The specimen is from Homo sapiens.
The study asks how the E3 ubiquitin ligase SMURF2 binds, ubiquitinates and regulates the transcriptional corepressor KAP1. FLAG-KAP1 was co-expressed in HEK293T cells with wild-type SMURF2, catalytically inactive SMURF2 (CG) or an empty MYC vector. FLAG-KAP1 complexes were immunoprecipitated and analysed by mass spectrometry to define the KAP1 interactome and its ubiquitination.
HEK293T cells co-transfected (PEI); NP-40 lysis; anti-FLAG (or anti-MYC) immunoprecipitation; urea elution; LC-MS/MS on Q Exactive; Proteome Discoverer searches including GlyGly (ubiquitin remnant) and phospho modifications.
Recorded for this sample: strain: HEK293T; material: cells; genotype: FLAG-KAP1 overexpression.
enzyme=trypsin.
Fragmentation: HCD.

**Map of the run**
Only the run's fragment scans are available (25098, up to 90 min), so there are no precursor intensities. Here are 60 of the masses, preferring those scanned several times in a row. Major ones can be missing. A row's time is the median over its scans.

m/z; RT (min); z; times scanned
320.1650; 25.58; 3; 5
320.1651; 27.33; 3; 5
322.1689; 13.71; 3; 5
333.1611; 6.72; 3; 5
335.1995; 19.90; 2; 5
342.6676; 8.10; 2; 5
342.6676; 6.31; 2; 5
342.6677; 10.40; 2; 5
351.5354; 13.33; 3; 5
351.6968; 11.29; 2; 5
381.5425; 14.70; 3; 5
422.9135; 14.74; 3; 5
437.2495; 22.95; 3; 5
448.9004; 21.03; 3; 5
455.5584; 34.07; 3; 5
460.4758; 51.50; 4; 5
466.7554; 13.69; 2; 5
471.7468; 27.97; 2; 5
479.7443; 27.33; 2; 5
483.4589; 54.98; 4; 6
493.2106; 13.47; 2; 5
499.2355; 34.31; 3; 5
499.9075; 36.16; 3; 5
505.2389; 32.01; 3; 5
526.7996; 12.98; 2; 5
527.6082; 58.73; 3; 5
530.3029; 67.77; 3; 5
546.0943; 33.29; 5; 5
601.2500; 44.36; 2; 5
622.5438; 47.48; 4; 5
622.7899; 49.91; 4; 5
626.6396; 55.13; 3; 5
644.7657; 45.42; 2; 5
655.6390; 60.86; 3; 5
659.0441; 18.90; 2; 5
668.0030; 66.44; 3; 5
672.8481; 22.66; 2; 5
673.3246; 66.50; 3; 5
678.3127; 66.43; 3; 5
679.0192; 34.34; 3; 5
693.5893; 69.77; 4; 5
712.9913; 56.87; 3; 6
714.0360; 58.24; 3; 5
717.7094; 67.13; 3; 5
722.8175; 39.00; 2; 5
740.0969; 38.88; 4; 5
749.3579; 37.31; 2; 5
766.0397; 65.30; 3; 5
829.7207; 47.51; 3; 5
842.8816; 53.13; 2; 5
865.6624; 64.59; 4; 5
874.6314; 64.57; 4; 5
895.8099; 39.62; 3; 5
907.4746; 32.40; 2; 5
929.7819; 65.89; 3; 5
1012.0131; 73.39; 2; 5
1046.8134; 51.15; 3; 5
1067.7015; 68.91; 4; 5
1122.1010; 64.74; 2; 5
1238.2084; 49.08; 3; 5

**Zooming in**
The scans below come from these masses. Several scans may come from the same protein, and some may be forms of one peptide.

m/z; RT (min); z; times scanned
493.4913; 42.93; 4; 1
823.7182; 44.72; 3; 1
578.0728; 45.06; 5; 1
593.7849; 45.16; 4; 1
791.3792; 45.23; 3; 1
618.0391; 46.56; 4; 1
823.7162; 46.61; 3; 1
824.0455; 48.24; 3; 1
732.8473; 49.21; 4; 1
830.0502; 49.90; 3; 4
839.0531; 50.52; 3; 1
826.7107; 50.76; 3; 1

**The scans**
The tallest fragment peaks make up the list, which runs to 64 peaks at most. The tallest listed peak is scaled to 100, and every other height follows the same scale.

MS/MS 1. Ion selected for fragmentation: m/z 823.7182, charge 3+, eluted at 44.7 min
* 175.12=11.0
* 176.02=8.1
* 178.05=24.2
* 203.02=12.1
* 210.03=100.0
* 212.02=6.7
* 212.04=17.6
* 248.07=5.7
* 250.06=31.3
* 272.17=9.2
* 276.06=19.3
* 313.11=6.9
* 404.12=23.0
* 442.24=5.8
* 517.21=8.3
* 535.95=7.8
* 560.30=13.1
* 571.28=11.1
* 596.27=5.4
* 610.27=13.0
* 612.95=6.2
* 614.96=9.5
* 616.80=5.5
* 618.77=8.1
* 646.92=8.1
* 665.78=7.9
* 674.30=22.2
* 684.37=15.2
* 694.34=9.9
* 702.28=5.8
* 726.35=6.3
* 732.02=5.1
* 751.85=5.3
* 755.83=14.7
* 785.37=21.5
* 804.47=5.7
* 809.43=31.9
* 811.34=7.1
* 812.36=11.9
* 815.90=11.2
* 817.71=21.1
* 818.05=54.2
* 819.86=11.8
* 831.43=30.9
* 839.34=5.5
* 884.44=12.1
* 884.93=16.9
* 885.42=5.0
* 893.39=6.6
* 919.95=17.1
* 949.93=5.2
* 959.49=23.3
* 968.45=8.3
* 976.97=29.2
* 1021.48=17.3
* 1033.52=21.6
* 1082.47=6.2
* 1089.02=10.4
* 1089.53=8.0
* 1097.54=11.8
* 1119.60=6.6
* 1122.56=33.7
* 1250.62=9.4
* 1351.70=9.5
Ion assignments: y1 175.12 | y4 442.24 | y5 571.28 | y6 684.37 | y7 831.43 | y8 959.49 | y9 1122.56 | y10 1250.62 | y11²⁺ 694.34 | y12²⁺ 751.85 | y13²⁺ 815.90 | y14²⁺ 884.44 | y15²⁺ 919.95 | y16²⁺ 976.97 | y17²⁺ 1033.52 | y18²⁺ 1097.54 | y19³⁺ 785.37 | b2 276.06 | b3 404.12 | b4 517.21 | b6 702.28 | b7 839.34 | b9 1082.47 | b10²⁺ 610.27 | b11²⁺ 674.30 | b12²⁺ 755.83 | b13²⁺ 819.86 | b14²⁺ 893.39 | b15²⁺ 949.93 | y10-H2O²⁺ 616.80 | y16-NH3²⁺ 968.45 | y18-NH3²⁺ 1089.02 | b11-NH3²⁺ 665.78 | b13-NH3²⁺ 811.34 | a2 248.07 | parent-H2O³⁺ 817.71 | parent-NH3³⁺ 818.05 | y14²⁺ M+1 884.93
Possible sequences:
1. DC[Carbamidomethyl]QLNAHKDHQYQFLED[Dehydrated]AVR (confidence 80%)

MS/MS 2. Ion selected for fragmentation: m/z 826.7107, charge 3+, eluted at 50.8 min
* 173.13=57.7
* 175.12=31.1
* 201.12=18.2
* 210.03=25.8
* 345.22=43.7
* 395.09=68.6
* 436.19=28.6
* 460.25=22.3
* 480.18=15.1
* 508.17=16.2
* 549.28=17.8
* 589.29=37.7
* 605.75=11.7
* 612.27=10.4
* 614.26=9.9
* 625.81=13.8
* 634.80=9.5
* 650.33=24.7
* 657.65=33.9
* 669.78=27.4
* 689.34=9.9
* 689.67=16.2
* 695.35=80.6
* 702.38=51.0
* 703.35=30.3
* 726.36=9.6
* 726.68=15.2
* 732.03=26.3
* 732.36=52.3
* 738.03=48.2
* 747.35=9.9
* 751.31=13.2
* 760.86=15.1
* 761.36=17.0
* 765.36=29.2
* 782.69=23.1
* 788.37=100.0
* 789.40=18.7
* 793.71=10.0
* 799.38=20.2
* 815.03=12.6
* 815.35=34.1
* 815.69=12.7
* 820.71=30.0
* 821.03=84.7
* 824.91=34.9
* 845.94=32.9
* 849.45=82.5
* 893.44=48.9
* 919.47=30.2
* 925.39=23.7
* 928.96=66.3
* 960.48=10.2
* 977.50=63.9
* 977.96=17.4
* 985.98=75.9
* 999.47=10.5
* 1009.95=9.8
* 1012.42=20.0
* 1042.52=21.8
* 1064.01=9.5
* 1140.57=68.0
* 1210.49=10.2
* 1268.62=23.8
Ion assignments: y1 175.12 | y3 345.22 | y4 460.25 | y5 589.29 | y6 702.38 | y7 849.45 | y8 977.50 | y9 1140.57 | y10 1268.62 | y11²⁺ 703.35 | y12²⁺ 760.86 | y13²⁺ 824.91 | y14²⁺ 893.44 | y15²⁺ 928.96 | y16²⁺ 985.98 | y17²⁺ 1042.52 | y17³⁺ 695.35 | y18³⁺ 738.03 | y19³⁺ 788.37 | b3 395.09 | b4 508.17 | b10 1210.49 | b10²⁺ 605.75 | b11²⁺ 669.78 | b12²⁺ 751.31 | b13²⁺ 815.35 | b16²⁺ 1009.95 | y8-NH3 960.48 | y10-H2O²⁺ 625.81 | a4 480.18 | parent-H2O³⁺ 820.71 | parent-NH3³⁺ 821.03 | y12²⁺ M+1 761.36
Possible sequences:
1. DC[Trioxidation]QLNAHKDHQYQFLEDAVR (confidence 85%)

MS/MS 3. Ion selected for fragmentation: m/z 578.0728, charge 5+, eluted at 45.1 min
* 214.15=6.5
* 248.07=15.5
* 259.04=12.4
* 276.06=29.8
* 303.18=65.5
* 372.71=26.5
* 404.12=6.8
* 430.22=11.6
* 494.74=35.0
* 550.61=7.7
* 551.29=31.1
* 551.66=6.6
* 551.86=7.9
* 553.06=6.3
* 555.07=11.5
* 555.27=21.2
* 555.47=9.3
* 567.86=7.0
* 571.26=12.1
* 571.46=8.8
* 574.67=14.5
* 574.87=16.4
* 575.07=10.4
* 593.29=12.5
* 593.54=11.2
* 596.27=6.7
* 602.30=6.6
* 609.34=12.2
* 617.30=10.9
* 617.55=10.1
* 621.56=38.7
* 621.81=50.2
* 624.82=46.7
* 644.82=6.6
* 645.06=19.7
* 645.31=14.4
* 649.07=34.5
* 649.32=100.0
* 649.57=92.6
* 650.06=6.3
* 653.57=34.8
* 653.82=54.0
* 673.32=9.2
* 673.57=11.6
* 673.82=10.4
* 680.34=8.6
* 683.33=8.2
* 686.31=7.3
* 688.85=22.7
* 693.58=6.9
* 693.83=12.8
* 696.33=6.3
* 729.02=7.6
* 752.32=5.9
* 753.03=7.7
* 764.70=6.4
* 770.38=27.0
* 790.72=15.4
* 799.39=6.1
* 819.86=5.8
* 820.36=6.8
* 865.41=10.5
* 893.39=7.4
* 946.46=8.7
Ion assignments: y2 303.18 | y6²⁺ 372.71 | y7²⁺ 430.22 | y8²⁺ 494.74 | y9²⁺ 551.29 | y10²⁺ 624.82 | y11²⁺ 688.85 | y12²⁺ 770.38 | y14³⁺ 602.30 | y16³⁺ 683.33 | y17³⁺ 729.02 | y19³⁺ 790.72 | y22⁵⁺ 555.07 | b2 276.06 | b3 404.12 | b13²⁺ 819.86 | b14²⁺ 893.39 | y11-NH3²⁺ 680.34 | a2 248.07 | parent-NH3⁵⁺ 574.67 | y22⁵⁺ M+1 555.27 | y22⁵⁺ M+2 555.47 | parent-NH3⁵⁺ M+1 574.87 | parent-NH3⁵⁺ M+2 575.07 | b13²⁺ M+1 820.36
Possible sequences:
1. DC[Carbamidomethyl]QLNAHKDHQYQFLEDAVRN[Deamidated]QR (confidence 95%)

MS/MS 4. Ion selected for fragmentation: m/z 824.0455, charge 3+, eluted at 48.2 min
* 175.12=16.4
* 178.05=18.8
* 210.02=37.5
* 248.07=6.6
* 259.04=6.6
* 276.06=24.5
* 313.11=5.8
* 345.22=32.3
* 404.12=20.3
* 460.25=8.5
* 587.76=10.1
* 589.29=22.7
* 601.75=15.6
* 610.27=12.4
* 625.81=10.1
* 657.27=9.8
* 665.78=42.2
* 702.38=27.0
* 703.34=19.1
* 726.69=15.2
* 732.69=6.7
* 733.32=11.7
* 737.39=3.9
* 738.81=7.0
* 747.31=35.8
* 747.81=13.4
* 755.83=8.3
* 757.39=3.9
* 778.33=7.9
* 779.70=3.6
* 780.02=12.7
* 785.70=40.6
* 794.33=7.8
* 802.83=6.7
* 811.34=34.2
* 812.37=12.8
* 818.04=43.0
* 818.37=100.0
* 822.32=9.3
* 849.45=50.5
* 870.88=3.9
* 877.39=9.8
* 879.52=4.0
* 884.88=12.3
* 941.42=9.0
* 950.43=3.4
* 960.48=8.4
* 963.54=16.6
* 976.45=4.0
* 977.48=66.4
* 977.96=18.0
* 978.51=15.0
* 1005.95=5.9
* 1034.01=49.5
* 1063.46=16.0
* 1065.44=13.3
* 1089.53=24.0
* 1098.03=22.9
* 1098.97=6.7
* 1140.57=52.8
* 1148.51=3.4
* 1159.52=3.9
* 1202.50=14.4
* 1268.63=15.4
Against scan 2, the neutral mass is about 8.00 Da lighter. Shared peaks include scan 2's y3, y4, y5, y6, y7, y9, y10 and y11²⁺. Shifted by that mass, divided by the ion's charge: that scan's b10 to 1202.50, b10²⁺ to 601.75, b11²⁺ to 665.78, b12²⁺ to 747.31, b13²⁺ to 811.34.
Ion assignments: y1 175.12 | y3 345.22 | y4 460.25 | y5 589.29 | y6 702.38 | y7 849.45 | y9 1140.57 | y10 1268.63 | y11²⁺ 703.34 | y17²⁺ 1034.01 | y18²⁺ 1098.03 | y19³⁺ 785.70 | b2 276.06 | b3 404.12 | b7 822.32 | b9 1065.44 | b10 1202.50 | b10²⁺ 601.75 | b11²⁺ 665.78 | b12²⁺ 747.31 | b13²⁺ 811.34 | b14²⁺ 884.88 | b15²⁺ 941.42 | b16²⁺ 1005.95 | b17²⁺ 1063.46 | b18²⁺ 1098.97 | b19²⁺ 1148.51 | y8-NH3 960.48 | y10-H2O²⁺ 625.81 | y18-NH3²⁺ 1089.53 | b11-NH3²⁺ 657.27 | b13-NH3²⁺ 802.83 | a2 248.07 | a7 794.33 | parent-H2O³⁺ 818.04 | parent-NH3³⁺ 818.37
Possible sequences:
1. DC[Carbamidomethyl]QLN[Ammonia-loss]AHKDHQYQFLEDAVR (confidence 70%)

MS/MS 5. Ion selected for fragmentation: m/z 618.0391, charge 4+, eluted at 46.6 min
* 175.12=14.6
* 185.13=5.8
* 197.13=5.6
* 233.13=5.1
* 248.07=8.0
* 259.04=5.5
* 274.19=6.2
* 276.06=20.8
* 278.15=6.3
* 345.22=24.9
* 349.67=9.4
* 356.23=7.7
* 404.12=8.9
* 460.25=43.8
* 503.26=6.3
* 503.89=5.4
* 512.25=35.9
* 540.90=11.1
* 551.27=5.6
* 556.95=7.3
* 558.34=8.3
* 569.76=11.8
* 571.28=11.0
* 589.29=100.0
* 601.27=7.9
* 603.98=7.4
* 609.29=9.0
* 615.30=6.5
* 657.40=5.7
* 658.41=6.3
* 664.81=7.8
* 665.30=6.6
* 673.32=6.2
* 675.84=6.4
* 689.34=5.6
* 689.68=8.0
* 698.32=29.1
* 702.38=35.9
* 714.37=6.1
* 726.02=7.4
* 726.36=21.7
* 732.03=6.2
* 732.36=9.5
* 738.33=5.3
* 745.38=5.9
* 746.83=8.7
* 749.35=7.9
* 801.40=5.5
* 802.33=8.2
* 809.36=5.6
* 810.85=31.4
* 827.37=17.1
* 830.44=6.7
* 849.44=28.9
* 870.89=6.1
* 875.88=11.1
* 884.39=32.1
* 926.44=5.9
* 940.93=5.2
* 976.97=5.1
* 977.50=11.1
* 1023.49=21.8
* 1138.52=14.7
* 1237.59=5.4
Relative to scan 2, this peptide measures about 8.98 Da lighter. Recurring here: that scan's y1, y3, y4, y5, y6, y7 and y8. Shifted by that mass, divided by the ion's charge: scan 2's b13²⁺ to 810.85.
Ion assignments: y1 175.12 | y2 274.19 | y3 345.22 | y4 460.25 | y5 589.29 | y6 702.38 | y7 849.44 | y8 977.50 | y16²⁺ 976.97 | y17³⁺ 689.34 | y18³⁺ 732.03 | b2 276.06 | b3 404.12 | b13²⁺ 810.85 | b13³⁺ 540.90 | b14²⁺ 884.39 | b15²⁺ 940.93 | y5-H2O 571.28 | b13-NH3²⁺ 802.33 | b14-NH3²⁺ 875.88 | a2 248.07 | y17³⁺ M+1 689.68 | y18³⁺ M+1 732.36
Possible sequences:
1. DC[Carbamidomethyl]QLNAHKD[Dehydrated]HQYQFLEDAVR (confidence 80%)

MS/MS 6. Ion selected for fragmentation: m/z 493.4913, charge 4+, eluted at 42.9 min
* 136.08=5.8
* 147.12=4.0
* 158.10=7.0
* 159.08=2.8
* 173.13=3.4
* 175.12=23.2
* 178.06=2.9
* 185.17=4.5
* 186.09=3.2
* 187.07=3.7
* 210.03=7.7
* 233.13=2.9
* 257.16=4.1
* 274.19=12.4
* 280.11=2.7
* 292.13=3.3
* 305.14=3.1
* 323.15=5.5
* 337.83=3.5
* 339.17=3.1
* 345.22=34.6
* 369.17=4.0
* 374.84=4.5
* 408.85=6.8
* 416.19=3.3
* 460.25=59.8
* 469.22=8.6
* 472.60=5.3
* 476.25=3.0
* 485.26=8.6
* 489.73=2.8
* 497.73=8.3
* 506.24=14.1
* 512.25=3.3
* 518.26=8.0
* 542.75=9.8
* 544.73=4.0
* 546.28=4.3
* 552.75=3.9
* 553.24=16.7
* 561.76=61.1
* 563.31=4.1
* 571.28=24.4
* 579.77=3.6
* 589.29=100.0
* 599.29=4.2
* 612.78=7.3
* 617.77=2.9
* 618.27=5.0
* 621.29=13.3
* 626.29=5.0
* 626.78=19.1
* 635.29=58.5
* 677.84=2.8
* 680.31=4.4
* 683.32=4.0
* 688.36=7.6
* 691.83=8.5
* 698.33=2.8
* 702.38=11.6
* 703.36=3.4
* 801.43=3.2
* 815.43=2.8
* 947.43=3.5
Compared with scan 2, the neutral mass is about 507.17 Da lighter. Shared peaks include scan 2's y3, y4, y5 and y6. Moved by the same mass, divided by the ion's charge: scan 2's b11²⁺ to 416.19 (b7²⁺ here), b12²⁺ to 497.73 (b8²⁺ here), b13²⁺ to 561.76 (b9²⁺ here).
Ion assignments: y2 274.19 | y3 345.22 | y4 460.25 | y5 589.29 | y6 702.38 | b3 323.15 | b7²⁺ 416.19 | b8²⁺ 497.73 | b9²⁺ 561.76 | b9³⁺ 374.84 | b10²⁺ 635.29 | b11²⁺ 691.83 | y2-NH3 257.16 | y5-H2O 571.28 | b3-H2O 305.14 | b9-H2O²⁺ 552.75 | b9-NH3²⁺ 553.24 | b10-H2O²⁺ 626.29 | b10-NH3²⁺ 626.78 | b11-NH3²⁺ 683.32 | int(DA) 187.07 | int(QY) 292.13 | int(QFLE) 518.26
Possible sequences:
1. NAHKDHQYQFLEDAVR (confidence 99%)

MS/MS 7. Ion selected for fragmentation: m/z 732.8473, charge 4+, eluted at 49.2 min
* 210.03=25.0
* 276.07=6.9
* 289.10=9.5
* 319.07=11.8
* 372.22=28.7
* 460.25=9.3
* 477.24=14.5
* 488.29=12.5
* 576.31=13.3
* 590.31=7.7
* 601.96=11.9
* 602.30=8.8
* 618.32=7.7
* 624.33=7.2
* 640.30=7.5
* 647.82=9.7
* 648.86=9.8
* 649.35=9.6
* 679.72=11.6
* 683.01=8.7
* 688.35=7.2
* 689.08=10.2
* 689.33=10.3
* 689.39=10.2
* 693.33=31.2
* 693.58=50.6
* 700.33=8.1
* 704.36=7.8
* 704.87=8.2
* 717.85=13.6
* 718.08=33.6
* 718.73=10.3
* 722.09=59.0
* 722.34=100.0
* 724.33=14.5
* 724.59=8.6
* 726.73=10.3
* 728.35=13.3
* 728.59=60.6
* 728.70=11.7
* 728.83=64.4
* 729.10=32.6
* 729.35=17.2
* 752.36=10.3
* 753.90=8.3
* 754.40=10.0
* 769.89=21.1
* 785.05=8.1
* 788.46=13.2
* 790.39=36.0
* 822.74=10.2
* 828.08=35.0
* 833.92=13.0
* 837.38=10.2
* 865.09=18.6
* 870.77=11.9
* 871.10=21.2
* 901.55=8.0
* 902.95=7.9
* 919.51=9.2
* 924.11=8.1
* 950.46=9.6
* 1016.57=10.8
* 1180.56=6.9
Ion assignments: y6²⁺ 372.22 | y10²⁺ 624.33 | y11²⁺ 688.35 | y12²⁺ 769.89 | y13²⁺ 833.92 | y14³⁺ 601.96 | y15³⁺ 640.30 | b2 276.07 | parent-H2O⁴⁺ 728.35 | parent-NH3⁴⁺ 728.59 | parent-NH3⁴⁺ M+1 728.83
Possible sequences:
1. DC[Carbamidomethyl]QLNAHK[Carbamyl]DHQYQFLEDAVRNQR (confidence 55%)
2. [Carbamyl]-DC[Carbamidomethyl]QLNAHKDHQYQFLEDAVRNQR (confidence 15%)
The peaks do not settle the modification site.

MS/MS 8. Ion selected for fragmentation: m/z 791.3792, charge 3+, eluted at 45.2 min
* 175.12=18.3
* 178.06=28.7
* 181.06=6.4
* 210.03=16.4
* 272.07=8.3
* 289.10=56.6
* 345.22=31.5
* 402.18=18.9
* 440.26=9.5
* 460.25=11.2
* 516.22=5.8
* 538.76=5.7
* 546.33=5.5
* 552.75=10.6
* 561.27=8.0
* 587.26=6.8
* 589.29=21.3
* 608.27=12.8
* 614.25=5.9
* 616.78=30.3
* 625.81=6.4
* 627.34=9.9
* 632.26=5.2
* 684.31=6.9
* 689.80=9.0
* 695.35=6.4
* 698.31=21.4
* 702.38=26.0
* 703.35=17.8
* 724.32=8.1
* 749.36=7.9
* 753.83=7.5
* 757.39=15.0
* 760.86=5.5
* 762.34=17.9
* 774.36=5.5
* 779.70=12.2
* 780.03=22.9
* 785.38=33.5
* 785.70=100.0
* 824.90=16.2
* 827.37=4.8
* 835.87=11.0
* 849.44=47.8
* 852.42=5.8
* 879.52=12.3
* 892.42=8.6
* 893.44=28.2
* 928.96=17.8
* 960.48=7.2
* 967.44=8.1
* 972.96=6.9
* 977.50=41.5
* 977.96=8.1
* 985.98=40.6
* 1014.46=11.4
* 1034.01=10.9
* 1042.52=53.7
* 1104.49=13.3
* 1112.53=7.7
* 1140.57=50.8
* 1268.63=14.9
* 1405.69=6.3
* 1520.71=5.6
Relative to scan 6, this peptide measures about 401.18 Da heavier. Shared peaks include scan 6's y3, y4, y5 and y6. Moved by the same mass, divided by the ion's charge: scan 6's b3 to 724.32 (b6 here), b7²⁺ to 616.78 (b10²⁺ here), b8²⁺ to 698.31 (b11²⁺ here), b9²⁺ to 762.34 (b12²⁺ here), b10²⁺ to 835.87 (b13²⁺ here).
Ion assignments: y1 175.12 | y3 345.22 | y4 460.25 | y5 589.29 | y6 702.38 | y7 849.44 | y8 977.50 | y9 1140.57 | y10 1268.63 | y11 1405.69 | y11²⁺ 703.35 | y12 1520.71 | y12²⁺ 760.86 | y13²⁺ 824.90 | y14²⁺ 893.44 | y15²⁺ 928.96 | y16²⁺ 985.98 | y17²⁺ 1042.52 | y17³⁺ 695.35 | b2 289.10 | b3 402.18 | b4 516.22 | b5 587.26 | b6 724.32 | b7 852.42 | b8 967.44 | b9 1104.49 | b9²⁺ 552.75 | b10²⁺ 616.78 | b11²⁺ 698.31 | b12²⁺ 762.34 | b13²⁺ 835.87 | b14²⁺ 892.42 | b16²⁺ 1014.46 | y8-NH3 960.48 | y10-H2O²⁺ 625.81 | y17-NH3²⁺ 1034.01 | b2-NH3 272.07 | b10-NH3²⁺ 608.27 | b11-NH3²⁺ 689.80 | b12-NH3²⁺ 753.83 | b13-NH3²⁺ 827.37 | parent-H2O³⁺ 785.38 | parent-NH3³⁺ 785.70
Possible sequences:
1. C[Carbamidomethyl]QLNAHKDHQYQFLEDAVR (confidence 99%)

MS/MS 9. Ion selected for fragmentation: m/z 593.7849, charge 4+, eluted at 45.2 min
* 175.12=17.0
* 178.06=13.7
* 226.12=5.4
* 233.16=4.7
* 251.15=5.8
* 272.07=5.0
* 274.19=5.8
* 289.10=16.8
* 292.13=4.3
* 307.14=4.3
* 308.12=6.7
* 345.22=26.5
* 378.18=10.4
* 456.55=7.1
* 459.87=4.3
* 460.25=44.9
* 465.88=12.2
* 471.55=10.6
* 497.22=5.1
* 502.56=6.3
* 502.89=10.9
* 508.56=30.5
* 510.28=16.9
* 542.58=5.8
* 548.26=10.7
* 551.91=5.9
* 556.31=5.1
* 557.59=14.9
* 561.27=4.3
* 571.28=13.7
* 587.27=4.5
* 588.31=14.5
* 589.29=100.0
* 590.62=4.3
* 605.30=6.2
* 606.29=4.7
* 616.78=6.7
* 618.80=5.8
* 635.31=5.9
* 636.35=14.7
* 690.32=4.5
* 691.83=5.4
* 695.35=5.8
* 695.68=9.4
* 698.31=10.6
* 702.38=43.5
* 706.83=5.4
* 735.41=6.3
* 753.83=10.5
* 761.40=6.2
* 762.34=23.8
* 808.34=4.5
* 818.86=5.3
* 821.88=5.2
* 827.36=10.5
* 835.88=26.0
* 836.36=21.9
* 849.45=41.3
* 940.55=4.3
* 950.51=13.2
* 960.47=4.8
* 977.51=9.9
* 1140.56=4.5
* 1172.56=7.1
Same neutral mass as scan 8, at another charge and at about the same time. The peaks in common include that scan's y3, y4, y5, y6, y7, y8, y9 and y17³⁺.
Ion assignments: y1 175.12 | y2 274.19 | y3 345.22 | y4 460.25 | y5 589.29 | y6 702.38 | y7 849.45 | y8 977.51 | y9 1140.56 | y17³⁺ 695.35 | b2 289.10 | b5 587.27 | b10²⁺ 616.78 | b11²⁺ 698.31 | b11³⁺ 465.88 | b12²⁺ 762.34 | b12³⁺ 508.56 | b13²⁺ 835.88 | b13³⁺ 557.59 | y5-H2O 571.28 | y8-NH3 960.47 | b2-NH3 272.07 | b12-NH3²⁺ 753.83 | b13-NH3²⁺ 827.36 | int(QY) 292.13 | y17³⁺ M+1 695.68
Possible sequences:
1. C[Carbamidomethyl]QLNAHKDHQYQFLEDAVR (confidence 99%)

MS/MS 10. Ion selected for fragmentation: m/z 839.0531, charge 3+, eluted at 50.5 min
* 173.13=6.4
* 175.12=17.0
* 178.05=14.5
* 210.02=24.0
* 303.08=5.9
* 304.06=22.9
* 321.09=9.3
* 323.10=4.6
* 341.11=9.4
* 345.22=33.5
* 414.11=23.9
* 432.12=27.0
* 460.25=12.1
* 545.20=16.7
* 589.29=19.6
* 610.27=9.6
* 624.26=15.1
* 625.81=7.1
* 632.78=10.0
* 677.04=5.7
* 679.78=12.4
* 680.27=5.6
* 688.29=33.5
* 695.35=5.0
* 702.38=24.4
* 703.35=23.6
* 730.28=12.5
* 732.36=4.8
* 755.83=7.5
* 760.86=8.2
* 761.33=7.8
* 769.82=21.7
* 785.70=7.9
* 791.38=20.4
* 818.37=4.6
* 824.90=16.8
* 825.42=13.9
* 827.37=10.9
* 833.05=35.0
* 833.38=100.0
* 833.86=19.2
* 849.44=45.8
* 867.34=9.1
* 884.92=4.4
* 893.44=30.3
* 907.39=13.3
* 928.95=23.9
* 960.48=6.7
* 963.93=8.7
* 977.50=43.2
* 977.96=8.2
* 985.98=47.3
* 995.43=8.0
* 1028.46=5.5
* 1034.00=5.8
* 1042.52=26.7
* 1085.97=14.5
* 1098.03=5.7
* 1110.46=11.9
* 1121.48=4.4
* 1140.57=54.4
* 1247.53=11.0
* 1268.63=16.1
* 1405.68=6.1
Against scan 2, the neutral mass is about 37.03 Da heavier. Shared peaks include scan 2's y11²⁺, y12²⁺, y13²⁺, y14²⁺, y15²⁺, y16²⁺, y17²⁺ and y17³⁺. Moved by the same mass, divided by the ion's charge: that scan's b3 to 432.12, b4 to 545.20, b10 to 1247.53, b10²⁺ to 624.26, b11²⁺ to 688.29.
Ion assignments: y1 175.12 | y3 345.22 | y4 460.25 | y5 589.29 | y6 702.38 | y7 849.44 | y8 977.50 | y9 1140.57 | y10 1268.63 | y11 1405.68 | y11²⁺ 703.35 | y12²⁺ 760.86 | y13²⁺ 824.90 | y14²⁺ 893.44 | y15²⁺ 928.95 | y16²⁺ 985.98 | y17²⁺ 1042.52 | y17³⁺ 695.35 | y19³⁺ 791.38 | b2 304.06 | b3 432.12 | b4 545.20 | b6 730.28 | b7 867.34 | b8 995.43 | b9 1110.46 | b10 1247.53 | b10²⁺ 624.26 | b11²⁺ 688.29 | b12²⁺ 769.82 | b13²⁺ 833.86 | b14²⁺ 907.39 | b15²⁺ 963.93 | b16²⁺ 1028.46 | b17²⁺ 1085.97 | b18²⁺ 1121.48 | y8-NH3 960.48 | y10-H2O²⁺ 625.81 | y14-NH3²⁺ 884.92 | y17-NH3²⁺ 1034.00 | y18-NH3²⁺ 1098.03 | b3-H2O 414.11 | b11-NH3²⁺ 679.78 | parent-H2O³⁺ 833.05 | parent-NH3³⁺ 833.38
Possible sequences:
1. [Formyl]-DC[Carbamidomethyl]QLNAHKDHQYQFLEDAVR (confidence 85%)

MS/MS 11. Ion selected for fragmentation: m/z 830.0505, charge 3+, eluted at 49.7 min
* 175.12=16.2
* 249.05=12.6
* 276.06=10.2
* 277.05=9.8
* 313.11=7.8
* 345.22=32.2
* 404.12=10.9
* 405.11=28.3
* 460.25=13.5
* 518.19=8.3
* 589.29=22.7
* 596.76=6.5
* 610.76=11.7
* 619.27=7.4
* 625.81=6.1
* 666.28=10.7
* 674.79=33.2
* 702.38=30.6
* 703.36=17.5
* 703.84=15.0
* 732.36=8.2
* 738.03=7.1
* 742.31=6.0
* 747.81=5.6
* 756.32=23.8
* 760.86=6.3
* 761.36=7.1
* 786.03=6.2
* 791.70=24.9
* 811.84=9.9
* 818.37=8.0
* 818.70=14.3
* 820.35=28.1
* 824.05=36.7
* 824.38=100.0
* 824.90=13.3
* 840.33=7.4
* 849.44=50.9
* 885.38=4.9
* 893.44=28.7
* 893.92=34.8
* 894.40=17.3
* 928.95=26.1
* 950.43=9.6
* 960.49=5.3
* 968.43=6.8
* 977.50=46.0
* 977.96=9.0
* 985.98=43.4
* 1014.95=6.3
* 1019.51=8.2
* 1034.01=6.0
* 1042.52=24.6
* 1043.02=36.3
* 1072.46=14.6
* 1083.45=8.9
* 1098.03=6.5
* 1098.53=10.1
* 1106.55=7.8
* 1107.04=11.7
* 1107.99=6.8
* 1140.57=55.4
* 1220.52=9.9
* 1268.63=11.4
Compared with scan 2, the neutral mass is about 10.02 Da heavier. Recurring here: that scan's y9, y10, y12²⁺, y13²⁺, y14²⁺, y15²⁺, y16²⁺ and y17²⁺. Shifted by that mass, divided by the ion's charge: that scan's b3 to 405.11, b4 to 518.19, b10 to 1220.52, b10²⁺ to 610.76, b11²⁺ to 674.79.
Ion assignments: y1 175.12 | y3 345.22 | y4 460.25 | y5 589.29 | y6 702.38 | y7 849.44 | y8 977.50 | y9 1140.57 | y10 1268.63 | y12²⁺ 760.86 | y13²⁺ 824.90 | y14²⁺ 893.44 | y15²⁺ 928.95 | y16²⁺ 985.98 | y17²⁺ 1042.52 | y18²⁺ 1107.04 | y19³⁺ 791.70 | b2 276.06 | b3 405.11 | b4 518.19 | b7 840.33 | b8 968.43 | b9 1083.45 | b10 1220.52 | b10²⁺ 610.76 | b11²⁺ 674.79 | b12²⁺ 756.32 | b13²⁺ 820.35 | b15²⁺ 950.43 | b16²⁺ 1014.95 | b17²⁺ 1072.46 | b18²⁺ 1107.99 | y8-NH3 960.49 | y10-H2O²⁺ 625.81 | y17-NH3²⁺ 1034.01 | y18-H2O²⁺ 1098.03 | y18-NH3²⁺ 1098.53 | b11-NH3²⁺ 666.28 | b12-NH3²⁺ 747.81 | b13-NH3²⁺ 811.84 | b14-NH3²⁺ 885.38 | parent-H2O³⁺ 824.05 | parent-NH3³⁺ 824.38 | y12²⁺ M+1 761.36 | y17²⁺ M+1 1043.02
Possible sequences:
1. DC[Carbamidomethyl]Q[Deamidated]LNAHKDHQYQFLEDAVR (confidence 95%)

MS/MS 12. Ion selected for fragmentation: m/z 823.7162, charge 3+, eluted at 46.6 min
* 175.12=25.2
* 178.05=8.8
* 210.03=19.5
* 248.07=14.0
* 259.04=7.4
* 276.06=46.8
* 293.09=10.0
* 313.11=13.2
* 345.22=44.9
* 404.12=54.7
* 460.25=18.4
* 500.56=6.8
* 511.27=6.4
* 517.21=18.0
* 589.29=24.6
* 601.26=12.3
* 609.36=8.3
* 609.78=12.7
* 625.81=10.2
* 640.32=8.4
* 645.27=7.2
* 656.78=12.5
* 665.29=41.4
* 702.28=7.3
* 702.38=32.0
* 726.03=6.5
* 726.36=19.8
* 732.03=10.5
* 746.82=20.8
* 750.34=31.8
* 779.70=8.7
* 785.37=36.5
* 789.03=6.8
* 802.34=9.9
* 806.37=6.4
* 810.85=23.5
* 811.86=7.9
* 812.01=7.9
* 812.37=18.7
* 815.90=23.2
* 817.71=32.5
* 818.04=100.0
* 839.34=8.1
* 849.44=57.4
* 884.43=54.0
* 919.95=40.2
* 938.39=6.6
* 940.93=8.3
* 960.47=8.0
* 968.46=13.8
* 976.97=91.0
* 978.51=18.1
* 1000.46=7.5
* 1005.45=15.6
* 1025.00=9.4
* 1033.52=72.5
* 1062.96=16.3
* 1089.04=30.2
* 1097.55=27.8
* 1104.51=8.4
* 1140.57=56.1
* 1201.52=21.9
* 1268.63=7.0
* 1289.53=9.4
Against scan 2, the neutral mass is about 8.98 Da lighter. Shared peaks include scan 2's y1, y3, y4, y5, y6, y7, y9 and y10. Moved by the same mass, divided by the ion's charge: scan 2's b10 to 1201.52, b10²⁺ to 601.26, b11²⁺ to 665.29, b12²⁺ to 746.82, b13²⁺ to 810.85.
Ion assignments: y1 175.12 | y3 345.22 | y4 460.25 | y5 589.29 | y6 702.38 | y7 849.44 | y9 1140.57 | y10 1268.63 | y13²⁺ 815.90 | y14²⁺ 884.43 | y15²⁺ 919.95 | y16²⁺ 976.97 | y17²⁺ 1033.52 | y18²⁺ 1097.55 | y18³⁺ 732.03 | y19³⁺ 785.37 | b2 276.06 | b3 404.12 | b4 517.21 | b6 702.28 | b7 839.34 | b10 1201.52 | b10²⁺ 601.26 | b11²⁺ 665.29 | b12²⁺ 746.82 | b13²⁺ 810.85 | b15²⁺ 940.93 | b16²⁺ 1005.45 | b17²⁺ 1062.96 | y8-NH3 960.47 | y10-H2O²⁺ 625.81 | y16-NH3²⁺ 968.46 | y17-NH3²⁺ 1025.00 | y18-NH3²⁺ 1089.04 | b11-NH3²⁺ 656.78 | b13-NH3²⁺ 802.34 | a2 248.07 | parent-H2O³⁺ 817.71 | parent-NH3³⁺ 818.04
Possible sequences:
1. DC[Carbamidomethyl]QLNAHKD[Dehydrated]HQYQFLEDAVR (confidence 85%)

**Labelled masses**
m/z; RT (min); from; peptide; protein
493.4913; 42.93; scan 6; NAHKDHQYQFLEDAVR; TRIM28
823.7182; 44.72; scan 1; DC[Carbamidomethyl]QLNAHKDHQYQFLED[Dehydrated]AVR (uncertain); TRIM28, if the peptide is right
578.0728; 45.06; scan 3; DC[Carbamidomethyl]QLNAHKDHQYQFLEDAVRN[Deamidated]QR; TRIM28
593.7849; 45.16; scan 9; C[Carbamidomethyl]QLNAHKDHQYQFLEDAVR; TRIM28
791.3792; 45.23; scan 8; C[Carbamidomethyl]QLNAHKDHQYQFLEDAVR; TRIM28
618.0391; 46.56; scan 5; DC[Carbamidomethyl]QLNAHKD[Dehydrated]HQYQFLEDAVR (uncertain); TRIM28, if the peptide is right
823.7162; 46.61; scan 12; DC[Carbamidomethyl]QLNAHKD[Dehydrated]HQYQFLEDAVR; TRIM28
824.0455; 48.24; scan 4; DC[Carbamidomethyl]QLN[Ammonia-loss]AHKDHQYQFLEDAVR (uncertain); TRIM28, if the peptide is right
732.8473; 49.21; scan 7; DC[Carbamidomethyl]QLNAHK[Carbamyl]DHQYQFLEDAVRNQR (uncertain); TRIM28, if the peptide is right
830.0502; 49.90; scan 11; DC[Carbamidomethyl]Q[Deamidated]LNAHKDHQYQFLEDAVR; TRIM28
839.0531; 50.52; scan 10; [Formyl]-DC[Carbamidomethyl]QLNAHKDHQYQFLEDAVR; TRIM28
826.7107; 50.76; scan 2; DC[Trioxidation]QLNAHKDHQYQFLEDAVR; TRIM28

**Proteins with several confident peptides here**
- Scans 2, 3, 6, 8, 9, 10, 11 and 12: 4 peptides of Transcription intermediary factor 1-beta (TRIM28, Q13263). These scans cover residues 231-253 of its 835 residues. Scans 1, 4, 5 and 7 may belong here too.